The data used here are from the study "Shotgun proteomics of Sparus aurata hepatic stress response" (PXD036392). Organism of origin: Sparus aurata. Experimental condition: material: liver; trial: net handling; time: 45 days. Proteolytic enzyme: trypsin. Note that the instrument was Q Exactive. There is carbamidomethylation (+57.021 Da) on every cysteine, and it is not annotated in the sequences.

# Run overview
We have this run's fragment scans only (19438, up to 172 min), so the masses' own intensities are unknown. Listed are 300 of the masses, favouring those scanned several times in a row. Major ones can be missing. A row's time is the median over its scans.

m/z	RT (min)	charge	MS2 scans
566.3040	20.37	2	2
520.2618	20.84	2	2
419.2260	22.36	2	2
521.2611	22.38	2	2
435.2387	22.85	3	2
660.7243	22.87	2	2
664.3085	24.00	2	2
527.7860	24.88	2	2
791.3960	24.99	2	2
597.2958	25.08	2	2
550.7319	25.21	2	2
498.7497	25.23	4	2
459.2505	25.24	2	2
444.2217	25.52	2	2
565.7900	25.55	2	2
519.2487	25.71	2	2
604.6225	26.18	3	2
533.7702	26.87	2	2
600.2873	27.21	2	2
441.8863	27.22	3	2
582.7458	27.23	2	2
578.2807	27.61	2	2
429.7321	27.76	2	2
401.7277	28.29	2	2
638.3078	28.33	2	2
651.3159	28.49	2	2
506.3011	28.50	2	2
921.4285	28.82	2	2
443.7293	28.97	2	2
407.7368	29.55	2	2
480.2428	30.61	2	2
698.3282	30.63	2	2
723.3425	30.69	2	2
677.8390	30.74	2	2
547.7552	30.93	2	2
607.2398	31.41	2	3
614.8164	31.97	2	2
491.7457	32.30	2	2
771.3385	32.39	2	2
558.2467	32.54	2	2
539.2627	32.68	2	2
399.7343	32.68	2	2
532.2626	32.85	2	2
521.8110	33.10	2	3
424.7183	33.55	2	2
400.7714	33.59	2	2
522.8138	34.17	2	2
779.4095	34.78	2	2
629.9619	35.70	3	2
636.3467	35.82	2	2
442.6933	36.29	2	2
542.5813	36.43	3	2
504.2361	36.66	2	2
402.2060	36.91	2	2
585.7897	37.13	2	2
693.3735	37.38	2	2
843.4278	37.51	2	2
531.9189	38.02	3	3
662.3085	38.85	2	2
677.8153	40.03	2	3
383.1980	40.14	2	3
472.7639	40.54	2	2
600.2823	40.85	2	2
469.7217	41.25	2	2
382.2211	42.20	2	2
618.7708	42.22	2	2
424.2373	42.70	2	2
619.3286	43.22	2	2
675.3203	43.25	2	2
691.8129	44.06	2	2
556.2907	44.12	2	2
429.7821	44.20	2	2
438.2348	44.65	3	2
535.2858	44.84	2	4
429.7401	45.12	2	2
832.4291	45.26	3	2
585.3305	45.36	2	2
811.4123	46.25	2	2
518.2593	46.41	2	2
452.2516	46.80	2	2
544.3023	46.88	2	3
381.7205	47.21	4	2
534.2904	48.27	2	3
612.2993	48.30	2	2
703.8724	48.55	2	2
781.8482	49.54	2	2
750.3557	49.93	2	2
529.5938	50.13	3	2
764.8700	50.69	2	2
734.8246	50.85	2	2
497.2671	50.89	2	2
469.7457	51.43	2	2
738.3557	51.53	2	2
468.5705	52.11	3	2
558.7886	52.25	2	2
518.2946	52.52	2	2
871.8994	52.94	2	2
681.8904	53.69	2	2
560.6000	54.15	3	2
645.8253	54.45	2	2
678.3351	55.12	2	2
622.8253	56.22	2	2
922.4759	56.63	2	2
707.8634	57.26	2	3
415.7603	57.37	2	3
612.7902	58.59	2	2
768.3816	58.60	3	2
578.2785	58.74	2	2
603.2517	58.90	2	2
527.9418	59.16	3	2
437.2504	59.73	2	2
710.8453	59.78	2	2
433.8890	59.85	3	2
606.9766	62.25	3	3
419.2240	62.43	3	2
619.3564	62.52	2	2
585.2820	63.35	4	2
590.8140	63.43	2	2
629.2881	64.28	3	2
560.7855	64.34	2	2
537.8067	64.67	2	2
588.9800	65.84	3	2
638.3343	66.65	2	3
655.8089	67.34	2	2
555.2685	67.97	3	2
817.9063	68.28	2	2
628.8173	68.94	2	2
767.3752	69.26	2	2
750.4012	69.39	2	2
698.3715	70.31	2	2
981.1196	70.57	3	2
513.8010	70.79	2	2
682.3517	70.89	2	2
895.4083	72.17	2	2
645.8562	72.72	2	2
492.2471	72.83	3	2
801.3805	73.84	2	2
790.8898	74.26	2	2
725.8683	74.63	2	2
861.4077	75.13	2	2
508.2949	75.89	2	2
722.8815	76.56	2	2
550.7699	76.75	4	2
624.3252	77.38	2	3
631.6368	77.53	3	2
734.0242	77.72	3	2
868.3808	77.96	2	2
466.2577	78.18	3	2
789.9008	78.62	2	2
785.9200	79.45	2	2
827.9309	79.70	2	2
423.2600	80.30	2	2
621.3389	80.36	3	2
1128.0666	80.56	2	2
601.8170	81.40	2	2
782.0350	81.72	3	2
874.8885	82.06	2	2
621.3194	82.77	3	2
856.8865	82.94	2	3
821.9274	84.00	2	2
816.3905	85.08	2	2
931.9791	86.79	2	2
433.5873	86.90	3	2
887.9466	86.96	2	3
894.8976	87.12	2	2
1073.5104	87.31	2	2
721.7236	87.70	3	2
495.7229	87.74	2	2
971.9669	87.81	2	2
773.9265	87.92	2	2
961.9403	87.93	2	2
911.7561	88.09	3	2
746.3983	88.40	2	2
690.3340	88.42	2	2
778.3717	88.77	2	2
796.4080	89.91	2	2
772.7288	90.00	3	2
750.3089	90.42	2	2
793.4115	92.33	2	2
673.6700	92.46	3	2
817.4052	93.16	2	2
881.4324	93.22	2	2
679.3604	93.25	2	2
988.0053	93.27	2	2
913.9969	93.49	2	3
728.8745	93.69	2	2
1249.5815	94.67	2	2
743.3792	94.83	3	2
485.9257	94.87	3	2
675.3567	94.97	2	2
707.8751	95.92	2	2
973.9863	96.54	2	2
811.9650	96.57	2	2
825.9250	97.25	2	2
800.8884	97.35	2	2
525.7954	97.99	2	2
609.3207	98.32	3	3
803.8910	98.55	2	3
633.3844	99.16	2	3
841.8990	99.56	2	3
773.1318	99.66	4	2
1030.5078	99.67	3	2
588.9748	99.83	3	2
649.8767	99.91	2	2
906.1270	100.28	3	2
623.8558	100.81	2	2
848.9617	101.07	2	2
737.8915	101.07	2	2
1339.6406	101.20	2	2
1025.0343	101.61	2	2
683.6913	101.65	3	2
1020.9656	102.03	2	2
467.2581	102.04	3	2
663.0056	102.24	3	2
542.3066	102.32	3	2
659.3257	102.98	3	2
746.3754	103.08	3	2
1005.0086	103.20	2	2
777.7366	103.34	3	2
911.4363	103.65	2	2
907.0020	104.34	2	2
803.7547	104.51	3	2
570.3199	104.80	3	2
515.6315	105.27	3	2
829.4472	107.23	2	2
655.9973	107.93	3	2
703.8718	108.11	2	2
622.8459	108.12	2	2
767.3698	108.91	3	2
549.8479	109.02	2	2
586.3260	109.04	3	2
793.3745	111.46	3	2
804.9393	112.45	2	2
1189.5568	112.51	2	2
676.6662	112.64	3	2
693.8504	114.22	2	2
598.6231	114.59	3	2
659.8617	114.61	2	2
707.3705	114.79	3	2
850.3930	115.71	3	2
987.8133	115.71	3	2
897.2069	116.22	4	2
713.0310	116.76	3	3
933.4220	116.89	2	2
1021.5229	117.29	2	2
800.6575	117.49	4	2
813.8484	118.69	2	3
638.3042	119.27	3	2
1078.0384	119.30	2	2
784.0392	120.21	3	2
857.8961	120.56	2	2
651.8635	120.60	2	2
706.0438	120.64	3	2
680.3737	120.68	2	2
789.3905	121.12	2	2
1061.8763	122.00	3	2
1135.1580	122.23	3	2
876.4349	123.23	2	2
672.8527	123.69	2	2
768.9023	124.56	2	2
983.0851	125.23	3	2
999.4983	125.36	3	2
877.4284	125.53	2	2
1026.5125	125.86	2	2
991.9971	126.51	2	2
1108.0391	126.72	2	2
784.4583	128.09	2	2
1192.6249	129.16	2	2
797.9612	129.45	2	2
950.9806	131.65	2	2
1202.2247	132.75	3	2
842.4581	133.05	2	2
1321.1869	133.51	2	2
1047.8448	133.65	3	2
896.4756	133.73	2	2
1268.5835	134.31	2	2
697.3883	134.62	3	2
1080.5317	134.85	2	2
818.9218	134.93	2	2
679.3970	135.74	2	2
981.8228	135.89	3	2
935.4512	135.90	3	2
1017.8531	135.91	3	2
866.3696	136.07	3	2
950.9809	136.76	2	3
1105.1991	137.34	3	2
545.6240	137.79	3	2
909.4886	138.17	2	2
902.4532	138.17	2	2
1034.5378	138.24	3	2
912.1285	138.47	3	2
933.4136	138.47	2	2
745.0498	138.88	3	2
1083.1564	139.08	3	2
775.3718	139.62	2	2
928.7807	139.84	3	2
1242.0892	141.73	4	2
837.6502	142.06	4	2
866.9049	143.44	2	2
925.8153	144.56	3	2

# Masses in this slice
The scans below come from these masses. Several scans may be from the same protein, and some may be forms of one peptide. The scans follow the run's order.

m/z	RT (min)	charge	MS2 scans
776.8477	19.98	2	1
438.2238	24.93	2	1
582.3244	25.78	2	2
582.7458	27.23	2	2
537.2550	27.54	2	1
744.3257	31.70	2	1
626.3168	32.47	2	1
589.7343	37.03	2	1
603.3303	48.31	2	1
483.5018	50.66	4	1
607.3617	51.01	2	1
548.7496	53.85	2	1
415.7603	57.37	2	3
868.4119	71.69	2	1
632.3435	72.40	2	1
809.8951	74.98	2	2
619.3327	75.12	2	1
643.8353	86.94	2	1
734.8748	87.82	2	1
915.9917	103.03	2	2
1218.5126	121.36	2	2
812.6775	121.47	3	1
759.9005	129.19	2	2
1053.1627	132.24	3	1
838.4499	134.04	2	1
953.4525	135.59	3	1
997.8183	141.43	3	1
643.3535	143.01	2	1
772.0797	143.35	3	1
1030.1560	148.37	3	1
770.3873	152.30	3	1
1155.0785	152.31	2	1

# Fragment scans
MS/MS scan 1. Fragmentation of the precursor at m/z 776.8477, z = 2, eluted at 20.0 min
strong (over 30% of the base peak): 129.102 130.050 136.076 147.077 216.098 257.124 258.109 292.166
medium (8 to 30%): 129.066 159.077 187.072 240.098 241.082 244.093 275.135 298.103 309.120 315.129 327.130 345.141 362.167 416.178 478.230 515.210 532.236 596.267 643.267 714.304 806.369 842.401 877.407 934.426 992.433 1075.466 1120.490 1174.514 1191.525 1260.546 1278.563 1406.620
Top candidate: GEYKPSGSADQASQQ (very strong)
Peak annotations:
147.077	y1
258.109	y2-NH3
136.076	imm(Y)
257.124	y2-H2O
130.050	y1-NH3
216.098	SQ internal
292.166	YK internal
275.135	y2
515.210	PSGSAD internal
345.141	y3-NH3
992.433	b10
362.167	y3
187.072	b2
1075.466	y11
1191.525	b12
806.369	b8
159.077	a2
1278.563	b13
877.407	b9
244.093	DQ internal
596.267	b12²⁺
1120.490	b11
1260.546	b13-H2O
129.066	y1-H2O
315.129	ADQ internal
416.178	y4-NH3
1406.620	b14
478.230	b4

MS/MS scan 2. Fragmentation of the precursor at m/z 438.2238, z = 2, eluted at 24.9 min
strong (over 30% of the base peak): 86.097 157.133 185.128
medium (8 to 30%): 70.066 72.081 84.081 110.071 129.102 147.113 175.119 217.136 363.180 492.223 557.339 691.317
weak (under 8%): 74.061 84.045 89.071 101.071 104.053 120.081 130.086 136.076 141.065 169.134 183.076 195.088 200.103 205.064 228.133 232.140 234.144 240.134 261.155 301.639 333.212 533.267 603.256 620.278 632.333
Top candidate: ALAQEMGR (very strong)
Peak annotations:
86.097	imm(L/I)
157.133	a2
185.128	b2
691.317	y6
492.223	y4
175.119	y1
363.180	y3
620.278	y5
200.103	AQ internal
301.639	y5-H2O²⁺
101.071	imm(Q)
232.140	y2
603.256	y5-NH3
84.045	imm(E-H2O)
104.053	imm(M)

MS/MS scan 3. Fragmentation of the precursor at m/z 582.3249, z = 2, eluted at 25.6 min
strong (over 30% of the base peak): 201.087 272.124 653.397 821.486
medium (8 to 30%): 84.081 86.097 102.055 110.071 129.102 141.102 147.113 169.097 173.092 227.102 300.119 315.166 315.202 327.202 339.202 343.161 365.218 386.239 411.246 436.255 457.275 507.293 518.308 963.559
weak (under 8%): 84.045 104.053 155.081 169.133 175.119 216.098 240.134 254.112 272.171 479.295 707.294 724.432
Top candidate: AEVAPAPAAAPAK (moderate); alternatively AEAVPAPAAAPAK (very weak)
Two adjacent residues could be the other way round.
Peak annotations, taking the likeliest candidate:
201.087	b2
173.092	a2
315.202	y3
84.081	imm(K-NH3)
339.202	VAPA internal
102.055	imm(E)
129.102	y1-H2O
457.275	y5
147.113	y1
386.239	y4
963.559	y11
240.134	APA internal
84.045	imm(E-H2O)

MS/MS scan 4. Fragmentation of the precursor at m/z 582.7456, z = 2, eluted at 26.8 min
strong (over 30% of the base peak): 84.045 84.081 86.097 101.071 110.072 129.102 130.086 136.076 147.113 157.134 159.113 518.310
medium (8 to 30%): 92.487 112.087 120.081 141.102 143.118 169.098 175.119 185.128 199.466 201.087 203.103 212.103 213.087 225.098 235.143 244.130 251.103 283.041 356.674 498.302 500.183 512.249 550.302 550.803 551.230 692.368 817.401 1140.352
Top candidate: no peptide assigned

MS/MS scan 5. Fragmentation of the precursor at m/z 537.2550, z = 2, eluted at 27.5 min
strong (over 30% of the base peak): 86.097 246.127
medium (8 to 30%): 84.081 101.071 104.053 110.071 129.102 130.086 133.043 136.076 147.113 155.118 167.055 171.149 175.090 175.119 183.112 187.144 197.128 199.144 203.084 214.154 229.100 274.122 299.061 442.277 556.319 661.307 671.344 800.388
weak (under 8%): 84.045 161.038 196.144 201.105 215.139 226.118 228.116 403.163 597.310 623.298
Top candidate: CLEDNPAVR (very strong)
Peak annotations:
246.127	a2
86.097	imm(L/I)
133.043	a1
800.388	y7
442.277	y4
556.319	y5
671.344	y6
274.122	b2
175.119	y1
84.045	imm(E-H2O)
403.163	b3

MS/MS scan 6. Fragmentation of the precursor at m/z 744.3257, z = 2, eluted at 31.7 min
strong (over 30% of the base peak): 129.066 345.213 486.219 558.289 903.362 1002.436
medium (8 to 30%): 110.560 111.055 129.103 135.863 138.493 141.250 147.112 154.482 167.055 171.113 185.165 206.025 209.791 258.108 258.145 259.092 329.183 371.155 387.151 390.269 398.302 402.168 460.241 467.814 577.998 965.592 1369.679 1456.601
Top candidate: GAEEVVDDDPDQAK (very strong)
Peak annotations:
558.289	y5
1002.436	y9
903.362	y8
486.219	b5
129.066	b2
259.092	EE internal
147.112	y1
129.103	y1-H2O
387.151	b4
329.183	y3-NH3
258.108	b3
111.055	b2-H2O

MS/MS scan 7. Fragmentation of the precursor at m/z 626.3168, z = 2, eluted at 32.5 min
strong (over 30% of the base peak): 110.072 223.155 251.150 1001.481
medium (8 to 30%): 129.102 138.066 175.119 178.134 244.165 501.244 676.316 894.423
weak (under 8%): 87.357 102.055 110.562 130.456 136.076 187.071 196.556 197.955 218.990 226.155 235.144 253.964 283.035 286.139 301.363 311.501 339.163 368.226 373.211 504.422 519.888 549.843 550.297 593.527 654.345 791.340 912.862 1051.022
Top candidate: HIPLDQMQNR (strong)
Peak annotations:
223.155	a2
251.150	b2
1001.481	y8
110.072	imm(H)
676.316	y5
175.119	y1
501.244	y8²⁺
791.340	y6

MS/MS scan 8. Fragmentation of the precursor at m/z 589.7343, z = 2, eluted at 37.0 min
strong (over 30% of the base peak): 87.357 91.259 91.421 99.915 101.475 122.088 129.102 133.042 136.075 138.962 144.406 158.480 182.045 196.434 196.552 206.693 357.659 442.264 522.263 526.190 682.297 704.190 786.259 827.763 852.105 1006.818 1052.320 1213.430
Top candidate: DM[+15.9949]AYCPYSR (strong)
Peak annotations:
136.075	imm(Y)
522.263	y4
682.297	y5
133.042	imm(C(cam))

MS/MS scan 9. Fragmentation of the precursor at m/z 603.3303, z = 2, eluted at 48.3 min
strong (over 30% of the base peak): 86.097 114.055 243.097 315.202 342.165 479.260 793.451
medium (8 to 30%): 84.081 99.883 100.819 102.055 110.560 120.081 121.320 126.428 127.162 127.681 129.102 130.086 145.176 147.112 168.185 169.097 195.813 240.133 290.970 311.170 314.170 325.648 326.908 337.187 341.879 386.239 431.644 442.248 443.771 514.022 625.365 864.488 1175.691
Top candidate: [+42.0106]-AEVAPAPAAAPAK (very strong)
Peak annotations:
243.097	b2
793.451	y9
114.055	b1
479.260	PAPAAA internal
342.165	b3
315.202	y3
84.081	imm(K-NH3)
240.133	APA internal
169.097	AP internal
386.239	y4
864.488	y10
102.055	imm(E)
625.365	y7
314.170	a3
129.102	y1-H2O
311.170	APAA internal
130.086	y1-NH3
337.187	APAP internal
147.112	y1

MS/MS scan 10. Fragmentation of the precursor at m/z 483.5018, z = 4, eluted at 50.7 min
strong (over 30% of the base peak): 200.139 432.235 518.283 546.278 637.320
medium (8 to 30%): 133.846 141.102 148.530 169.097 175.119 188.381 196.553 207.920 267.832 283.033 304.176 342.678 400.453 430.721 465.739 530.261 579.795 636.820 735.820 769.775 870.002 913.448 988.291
Top candidate: RFQNINVENIEENRR (very strong)
Peak annotations:
546.278	b4
432.235	b3
518.283	a4
304.176	b2
530.261	y8²⁺
465.739	y7²⁺
579.795	y9²⁺
175.119	y1
913.448	y7-NH3
636.820	y10²⁺

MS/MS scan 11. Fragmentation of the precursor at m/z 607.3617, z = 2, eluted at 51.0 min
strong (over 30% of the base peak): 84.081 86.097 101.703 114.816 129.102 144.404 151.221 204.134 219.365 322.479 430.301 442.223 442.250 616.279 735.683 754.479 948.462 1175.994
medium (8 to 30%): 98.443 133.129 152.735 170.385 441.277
Top candidate: KEDAQLVILGK (weak)
Peak annotations:
84.081	imm(K-NH3)
129.102	y1-H2O
86.097	imm(L/I)
204.134	y2
430.301	y4

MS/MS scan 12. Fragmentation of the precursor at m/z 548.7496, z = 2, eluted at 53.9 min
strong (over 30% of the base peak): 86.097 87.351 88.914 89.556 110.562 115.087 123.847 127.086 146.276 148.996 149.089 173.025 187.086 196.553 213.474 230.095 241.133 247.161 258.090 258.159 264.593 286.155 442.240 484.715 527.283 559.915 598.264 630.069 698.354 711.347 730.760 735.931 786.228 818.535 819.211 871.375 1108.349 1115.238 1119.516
Top candidate: AGPCIYEMR (very strong)
Peak annotations:
86.097	imm(L/I)
711.347	y5
871.375	y6
598.264	y4
484.715	y7²⁺

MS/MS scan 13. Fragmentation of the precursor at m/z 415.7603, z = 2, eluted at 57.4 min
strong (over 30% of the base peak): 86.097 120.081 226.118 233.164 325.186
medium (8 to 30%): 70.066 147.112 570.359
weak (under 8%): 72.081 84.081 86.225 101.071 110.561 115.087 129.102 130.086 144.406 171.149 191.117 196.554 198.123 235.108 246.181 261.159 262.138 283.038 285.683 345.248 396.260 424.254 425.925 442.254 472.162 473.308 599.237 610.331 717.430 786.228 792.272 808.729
Top candidate: LFPQVVK (strong)
Peak annotations:
120.081	imm(F)
86.097	imm(L/I)
233.164	a2
226.118	PQ internal
325.186	PQV internal
570.359	y5
70.066	imm(P)
147.112	y1
129.102	y1-H2O
424.254	PQVV internal
285.683	y5²⁺
345.248	y3
246.181	y2
198.123	PQ-CO internal
261.159	b2
473.308	y4
130.086	y1-NH3
72.081	imm(V)
84.081	imm(K-NH3)
101.071	imm(Q)
717.430	y6

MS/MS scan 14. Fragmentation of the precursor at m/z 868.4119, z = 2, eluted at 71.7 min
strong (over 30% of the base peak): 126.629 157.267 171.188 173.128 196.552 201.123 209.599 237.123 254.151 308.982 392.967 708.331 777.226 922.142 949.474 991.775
Top candidate: TVADAEEALQSTQNMK (weak)
Peak annotations:
173.128	a2
708.331	y6
201.123	b2
949.474	y8
254.151	b3-H2O

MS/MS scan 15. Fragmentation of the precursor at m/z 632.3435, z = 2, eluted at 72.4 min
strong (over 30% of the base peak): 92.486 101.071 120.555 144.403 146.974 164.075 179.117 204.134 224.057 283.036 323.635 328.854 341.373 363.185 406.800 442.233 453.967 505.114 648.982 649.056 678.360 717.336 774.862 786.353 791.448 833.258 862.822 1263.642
Top candidate: GAGTSVLTTLTDK (strong)
Peak annotations:
791.448	y7
678.360	y6
363.185	y3
101.071	a2

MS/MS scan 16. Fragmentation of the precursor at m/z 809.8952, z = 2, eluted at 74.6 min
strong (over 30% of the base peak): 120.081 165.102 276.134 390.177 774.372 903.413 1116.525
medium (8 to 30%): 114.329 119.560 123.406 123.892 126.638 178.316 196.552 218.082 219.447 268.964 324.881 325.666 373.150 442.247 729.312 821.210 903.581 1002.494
Top candidate: FQNINVENIEENR (very strong)
Peak annotations:
276.134	b2
120.081	imm(F)
1116.525	y9
390.177	b3
903.413	y7
774.372	y6
373.150	b3-NH3

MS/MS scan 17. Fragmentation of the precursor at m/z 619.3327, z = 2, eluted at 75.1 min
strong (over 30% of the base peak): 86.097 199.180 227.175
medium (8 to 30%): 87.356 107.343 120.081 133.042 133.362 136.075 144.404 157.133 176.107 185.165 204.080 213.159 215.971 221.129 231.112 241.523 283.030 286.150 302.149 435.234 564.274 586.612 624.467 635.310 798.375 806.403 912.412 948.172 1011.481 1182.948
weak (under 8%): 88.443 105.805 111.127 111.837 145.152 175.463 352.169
Top candidate: LLVNYAEPYR (very strong)
Peak annotations:
86.097	imm(L/I)
199.180	a2
227.175	b2
912.412	y7
435.234	y3
1011.481	y8
185.165	LV-CO internal
635.310	y5
798.375	y6
564.274	y4
136.075	imm(Y)
213.159	LV internal

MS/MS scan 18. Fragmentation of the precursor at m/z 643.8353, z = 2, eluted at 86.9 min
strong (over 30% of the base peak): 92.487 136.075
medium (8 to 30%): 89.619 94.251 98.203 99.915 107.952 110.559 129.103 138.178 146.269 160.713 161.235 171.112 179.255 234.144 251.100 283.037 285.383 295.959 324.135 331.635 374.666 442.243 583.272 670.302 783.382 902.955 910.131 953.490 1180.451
Top candidate: LGYGLLSGEYSK (strong)
Peak annotations:
136.075	imm(Y)
953.490	y9
234.144	y2
670.302	y6
783.382	y7
171.112	b2
583.272	y5
129.103	y1-H2O

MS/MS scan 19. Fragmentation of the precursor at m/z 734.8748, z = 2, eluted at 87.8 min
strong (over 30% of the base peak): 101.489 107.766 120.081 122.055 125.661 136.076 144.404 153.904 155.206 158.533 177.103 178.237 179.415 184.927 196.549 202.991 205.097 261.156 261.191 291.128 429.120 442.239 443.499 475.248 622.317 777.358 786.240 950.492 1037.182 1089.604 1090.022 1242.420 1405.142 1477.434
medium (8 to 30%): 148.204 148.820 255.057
Top candidate: GFINSGTAVFVDNK (strong)
Peak annotations:
177.103	a2
120.081	imm(F)
622.317	y5
205.097	b2
261.156	y2
475.248	y4
950.492	y9

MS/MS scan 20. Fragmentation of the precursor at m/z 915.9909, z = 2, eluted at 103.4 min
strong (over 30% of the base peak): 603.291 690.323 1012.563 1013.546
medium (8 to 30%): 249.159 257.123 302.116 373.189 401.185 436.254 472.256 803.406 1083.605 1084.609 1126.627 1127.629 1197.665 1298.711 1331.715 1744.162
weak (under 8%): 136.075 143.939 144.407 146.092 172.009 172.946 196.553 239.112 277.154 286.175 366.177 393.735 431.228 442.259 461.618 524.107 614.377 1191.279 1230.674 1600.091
Top candidate: YLQQTALPLLSPAQCK (very strong)
Peak annotations:
1013.546	y9
603.291	y5
690.323	y6
1127.629	y10 13C
1126.627	y10
257.123	QQ internal
1197.665	y11
1298.711	y12
803.406	y7
249.159	a2
277.154	b2
286.175	TAL internal
136.075	imm(Y)

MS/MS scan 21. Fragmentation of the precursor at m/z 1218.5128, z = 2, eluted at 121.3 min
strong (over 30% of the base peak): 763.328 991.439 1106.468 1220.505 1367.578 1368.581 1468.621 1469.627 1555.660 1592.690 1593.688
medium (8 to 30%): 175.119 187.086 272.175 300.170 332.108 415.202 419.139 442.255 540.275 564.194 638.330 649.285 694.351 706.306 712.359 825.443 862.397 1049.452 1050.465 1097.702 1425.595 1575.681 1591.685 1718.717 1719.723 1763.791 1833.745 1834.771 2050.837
Top candidate: LWSSEDYSTFNDEVGGGCWAR (very strong)
Peak annotations:
763.328	y7
1555.660	y14
1220.505	y11
1368.581	y12 13C
1469.627	y13 13C
1468.621	y13
1367.578	y12
991.439	y9
1106.468	y10
300.170	b2
862.397	y8
1719.723	y15 13C
272.175	a2
175.119	y1
706.306	y6
1833.745	y16
1718.717	y15
649.285	y5
332.108	SED internal
419.139	SSED internal

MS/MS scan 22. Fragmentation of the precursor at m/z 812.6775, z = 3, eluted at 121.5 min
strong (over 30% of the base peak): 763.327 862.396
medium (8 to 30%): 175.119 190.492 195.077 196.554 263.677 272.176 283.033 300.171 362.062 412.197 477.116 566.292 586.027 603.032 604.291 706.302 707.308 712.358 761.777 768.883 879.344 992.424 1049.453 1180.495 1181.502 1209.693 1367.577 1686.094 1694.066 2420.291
Same neutral mass as scan 21, in a different charge state and at about the same time. Recurring here: that scan's b2, y1, y6, y7, y8 and y12.
Top candidate: LWSSEDYSTFNDEVGGGCWAR (strong)
Peak annotations:
763.327	y7
862.396	y8
1367.577	y12
272.176	a2
175.119	y1
706.302	y6
300.171	b2

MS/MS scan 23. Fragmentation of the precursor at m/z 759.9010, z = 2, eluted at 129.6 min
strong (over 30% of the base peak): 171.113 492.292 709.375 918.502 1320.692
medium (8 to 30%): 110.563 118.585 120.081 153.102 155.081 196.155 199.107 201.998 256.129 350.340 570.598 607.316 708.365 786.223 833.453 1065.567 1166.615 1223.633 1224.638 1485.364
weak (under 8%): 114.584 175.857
Top candidate: TPPGTFPLTDFIGR (very strong)
Peak annotations:
918.502	y8
709.375	y13²⁺
1320.692	y12
171.113	a2
492.292	y4
199.107	b2
1065.567	y9
256.129	PGT internal
1224.638	y11 13C
1166.615	y10
1223.633	y11
607.316	y5
120.081	imm(F)
155.081	PG internal
708.365	y6

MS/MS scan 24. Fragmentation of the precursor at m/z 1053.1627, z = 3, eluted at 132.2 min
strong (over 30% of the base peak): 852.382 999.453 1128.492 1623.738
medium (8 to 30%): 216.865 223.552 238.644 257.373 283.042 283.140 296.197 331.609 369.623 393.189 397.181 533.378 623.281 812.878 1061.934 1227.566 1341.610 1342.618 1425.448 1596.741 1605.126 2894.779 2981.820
Top candidate: YAFSANNQPTMVPIPNANVEFGTATEMSR (strong)
Peak annotations:
1128.492	y10
1623.738	y15
999.453	y9
852.382	y8
397.181	PNAN internal
1342.618	y12 13C
1227.566	y11
283.140	PNA internal
623.281	y5
1341.610	y12
393.189	y3

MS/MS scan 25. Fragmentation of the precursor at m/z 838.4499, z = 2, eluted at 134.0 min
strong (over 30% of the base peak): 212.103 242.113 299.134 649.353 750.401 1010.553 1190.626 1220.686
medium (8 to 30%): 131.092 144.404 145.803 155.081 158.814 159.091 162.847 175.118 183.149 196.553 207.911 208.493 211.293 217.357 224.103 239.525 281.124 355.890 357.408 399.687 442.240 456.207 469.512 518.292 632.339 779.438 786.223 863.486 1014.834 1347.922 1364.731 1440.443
Top candidate: VDPGSPLFLTPYLEK (strong)
Peak annotations:
242.113	PGS internal
1010.553	y8
649.353	y5
1220.686	y10
750.401	y6
456.207	b5
1364.731	y12
863.486	y7
224.103	PGS-H2O internal

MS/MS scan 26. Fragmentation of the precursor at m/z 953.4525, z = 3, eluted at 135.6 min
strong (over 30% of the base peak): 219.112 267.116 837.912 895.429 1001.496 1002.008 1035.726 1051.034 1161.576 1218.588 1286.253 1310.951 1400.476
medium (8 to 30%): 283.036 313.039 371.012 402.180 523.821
Top candidate: YMQDGYVVLDGLLSAQECDELRQR (weak)
Peak annotations:
267.116	a2
1051.034	y18²⁺
837.912	y14²⁺
1218.588	y21²⁺
1001.496	y17²⁺
895.429	y15²⁺

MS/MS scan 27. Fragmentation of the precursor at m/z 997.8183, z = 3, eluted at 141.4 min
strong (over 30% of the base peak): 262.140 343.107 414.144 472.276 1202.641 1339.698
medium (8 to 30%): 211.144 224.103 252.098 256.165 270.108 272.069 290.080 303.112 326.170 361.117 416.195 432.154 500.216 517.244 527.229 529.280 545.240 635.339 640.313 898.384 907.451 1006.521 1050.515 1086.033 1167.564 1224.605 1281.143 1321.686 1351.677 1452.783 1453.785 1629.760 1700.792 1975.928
Top candidate: ECAALLYAGMESGWLHPVVGSQYPLDK (very strong)
Peak annotations:
1202.641	y11
472.276	y4
343.107	b3-H2O
414.144	b4-H2O
1339.698	y12
262.140	y2
303.112	CAA internal
432.154	b4
527.229	b5-H2O
545.240	b5
907.451	y8
361.117	b3
272.069	b2-H2O
326.170	PLD internal
290.080	b2
1453.785	y13 13C
635.339	y5
1167.564	y21²⁺
1006.521	y9
416.195	CAAL internal
517.244	a5
1086.033	y20²⁺
1050.515	y19²⁺
640.313	b6-H2O
1452.783	y13
256.165	AAL internal
1351.677	y25²⁺
1321.686	y12-H2O
211.144	PL internal

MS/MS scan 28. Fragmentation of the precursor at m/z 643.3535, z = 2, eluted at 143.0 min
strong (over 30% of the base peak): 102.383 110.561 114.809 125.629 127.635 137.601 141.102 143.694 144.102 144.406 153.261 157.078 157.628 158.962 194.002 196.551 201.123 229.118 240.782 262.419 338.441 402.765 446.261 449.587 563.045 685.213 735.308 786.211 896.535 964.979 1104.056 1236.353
Top candidate: DLLQQIEEGLK (weak)
Peak annotations:
229.118	b2
201.123	a2
446.261	y4

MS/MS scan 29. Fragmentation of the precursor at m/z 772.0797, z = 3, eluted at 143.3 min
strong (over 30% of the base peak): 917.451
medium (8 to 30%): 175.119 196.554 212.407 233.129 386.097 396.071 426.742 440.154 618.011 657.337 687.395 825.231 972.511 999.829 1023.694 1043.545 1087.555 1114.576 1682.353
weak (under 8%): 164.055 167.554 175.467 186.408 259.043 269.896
Top candidate: LPAALGYTQGAALGIPYFTAYR (strong)
Peak annotations:
917.451	y7
1087.555	y9
972.511	b10
1043.545	b11
1114.576	b12
175.119	y1
657.337	y5

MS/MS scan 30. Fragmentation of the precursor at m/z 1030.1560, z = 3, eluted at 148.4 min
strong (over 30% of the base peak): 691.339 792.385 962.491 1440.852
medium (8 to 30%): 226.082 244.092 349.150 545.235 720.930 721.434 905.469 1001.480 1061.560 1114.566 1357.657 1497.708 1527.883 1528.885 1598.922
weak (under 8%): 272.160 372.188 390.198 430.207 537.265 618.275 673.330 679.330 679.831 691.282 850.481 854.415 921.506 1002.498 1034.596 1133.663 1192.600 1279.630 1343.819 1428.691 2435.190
Top candidate: GVFHGIENFINEASYMSMVGLTPGFQDK (very strong)
Peak annotations:
691.339	y6
962.491	y9
792.385	y7
1114.566	b10
1061.560	y10
244.092	EN internal
1001.480	b9
545.235	PGFQD internal
226.082	EN-H2O internal
1497.708	b14-H2O
905.469	y8
1357.657	b12
673.330	y6-H2O
1279.630	y12
430.207	PGFQ internal
679.831	b12²⁺ 13C
390.198	y3
854.415	b8
1192.600	y11
1428.691	b13
537.265	y4
372.188	y3-H2O
679.330	b12²⁺
272.160	GLT internal

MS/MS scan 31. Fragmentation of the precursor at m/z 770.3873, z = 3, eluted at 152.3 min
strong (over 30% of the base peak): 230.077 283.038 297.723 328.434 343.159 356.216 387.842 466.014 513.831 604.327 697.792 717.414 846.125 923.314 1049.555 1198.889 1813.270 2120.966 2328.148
Top candidate: NDLSPMFLDQVANFIIENTK (strong)
Peak annotations:
717.414	y6
604.327	y5
230.077	b2
343.159	b3
1049.555	y9
356.216	IIE internal

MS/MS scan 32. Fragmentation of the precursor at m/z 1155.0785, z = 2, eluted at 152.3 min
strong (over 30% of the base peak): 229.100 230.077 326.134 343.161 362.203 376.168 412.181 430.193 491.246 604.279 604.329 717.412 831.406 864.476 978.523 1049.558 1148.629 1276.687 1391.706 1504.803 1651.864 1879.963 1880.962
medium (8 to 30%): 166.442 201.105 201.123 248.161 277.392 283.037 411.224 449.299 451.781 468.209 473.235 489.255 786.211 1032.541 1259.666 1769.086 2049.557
The same neutral mass as scan 31, at another charge and at about the same time. Shared peaks include scan 31's b2, b3, y5, y6 and y9.
Top candidate: NDLSPMFLDQVANFIIENTK (very strong)
Peak annotations:
1049.558	y9
1391.706	y12
230.077	b2
1880.962	y16 13C
343.161	b3
604.329	y5
491.246	y4
1504.803	y13
978.523	y8
604.279	PMFLD internal
362.203	y3
1879.963	y16
1651.864	y14
229.100	PM internal
430.193	b4
376.168	PMF internal
1148.629	y10
412.181	b4-H2O
1276.687	y11
326.134	b3-NH3
717.412	y6
864.476	y7
201.105	PM-CO internal
489.255	PMFL internal
248.161	y2
201.123	LS internal
1259.666	y11-NH3
473.235	y4-H2O
1032.541	y9-NH3

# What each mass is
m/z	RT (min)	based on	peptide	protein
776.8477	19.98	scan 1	GEYKPSGSADQASQQ	aldob
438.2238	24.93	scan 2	ALAQEMGR	glucuronosyltransferase (A0A671YTP2)
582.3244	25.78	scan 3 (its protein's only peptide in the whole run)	AEVAPAPAAAPAK (uncertain)	Histone H1 (A0A671TIL1), if the peptide is right (rests on one peptide)
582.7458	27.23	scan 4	unlabelled	-
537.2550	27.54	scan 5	CLEDNPAVR	trypsin (A0A671UCY9)
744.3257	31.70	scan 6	GAEEVVDDDPDQAK	EIF4G1
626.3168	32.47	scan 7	HIPLDQMQNR	AIMP1
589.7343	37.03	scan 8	DM[+15.9949]AYCPYSR	Cytidine deaminase (A0A671UIU3)
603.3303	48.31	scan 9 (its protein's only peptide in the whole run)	[+42.0106]-AEVAPAPAAAPAK	Histone H1 (A0A671TIL1) (rests on one peptide)
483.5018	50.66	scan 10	RFQNINVENIEENRR	aldob
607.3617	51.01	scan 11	KEDAQLVILGK (uncertain)	ETFB, if the peptide is right
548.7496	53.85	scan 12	AGPCIYEMR	NIPSNAP1
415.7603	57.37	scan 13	LFPQVVK	aldob
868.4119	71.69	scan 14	TVADAEEALQSTQNMK (uncertain)	Nucleolin-like (A0A671XDQ5), if the peptide is right
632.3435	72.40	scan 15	GAGTSVLTTLTDK	CD81
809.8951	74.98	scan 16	FQNINVENIEENR	aldob
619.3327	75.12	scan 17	LLVNYAEPYR	GALC
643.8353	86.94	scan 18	LGYGLLSGEYSK	-
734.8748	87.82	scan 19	GFINSGTAVFVDNK	Thyroxine-binding globulin (A0A671VW10)
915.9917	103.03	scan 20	YLQQTALPLLSPAQCK	CHTRI
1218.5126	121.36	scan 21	LWSSEDYSTFNDEVGGGCWAR	GALC
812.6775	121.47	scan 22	LWSSEDYSTFNDEVGGGCWAR	GALC
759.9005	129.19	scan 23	TPPGTFPLTDFIGR	PHYHD1
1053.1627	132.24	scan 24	YAFSANNQPTMVPIPNANVEFGTATEMSR	Metalloendopeptidase (A0A671XG91)
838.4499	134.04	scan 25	VDPGSPLFLTPYLEK	CPVL
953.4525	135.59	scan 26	YMQDGYVVLDGLLSAQECDELRQR (uncertain)	PHYHD1, if the peptide is right
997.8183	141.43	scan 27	ECAALLYAGMESGWLHPVVGSQYPLDK	CRYZ
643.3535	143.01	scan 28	DLLQQIEEGLK (uncertain)	LANCL2, if the peptide is right
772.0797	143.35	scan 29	LPAALGYTQGAALGIPYFTAYR	CRYZ
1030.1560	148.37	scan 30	GVFHGIENFINEASYMSMVGLTPGFQDK	GLUD2
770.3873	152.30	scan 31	NDLSPMFLDQVANFIIENTK	PLAA
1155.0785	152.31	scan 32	NDLSPMFLDQVANFIIENTK	PLAA

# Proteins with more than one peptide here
- Scans 1, 10, 13 and 16: 4 peptides of Fructose-bisphosphate aldolase B (aldob, P53447). These scans cover residues 43-57, 93-99 and 341-355 of its 364 residues.
- Scans 17, 21 and 22: 2 peptides of Galactocerebrosidase (GALC, A0A671XEL4). These scans cover residues 71-80 and 271-291 of its 683 residues.
- Scans 27 and 29: 2 peptides of Crystallin, zeta (quinone reductase) (CRYZ, A0A671VR93). These scans cover residues 117-138 and 281-307 of its 329 residues.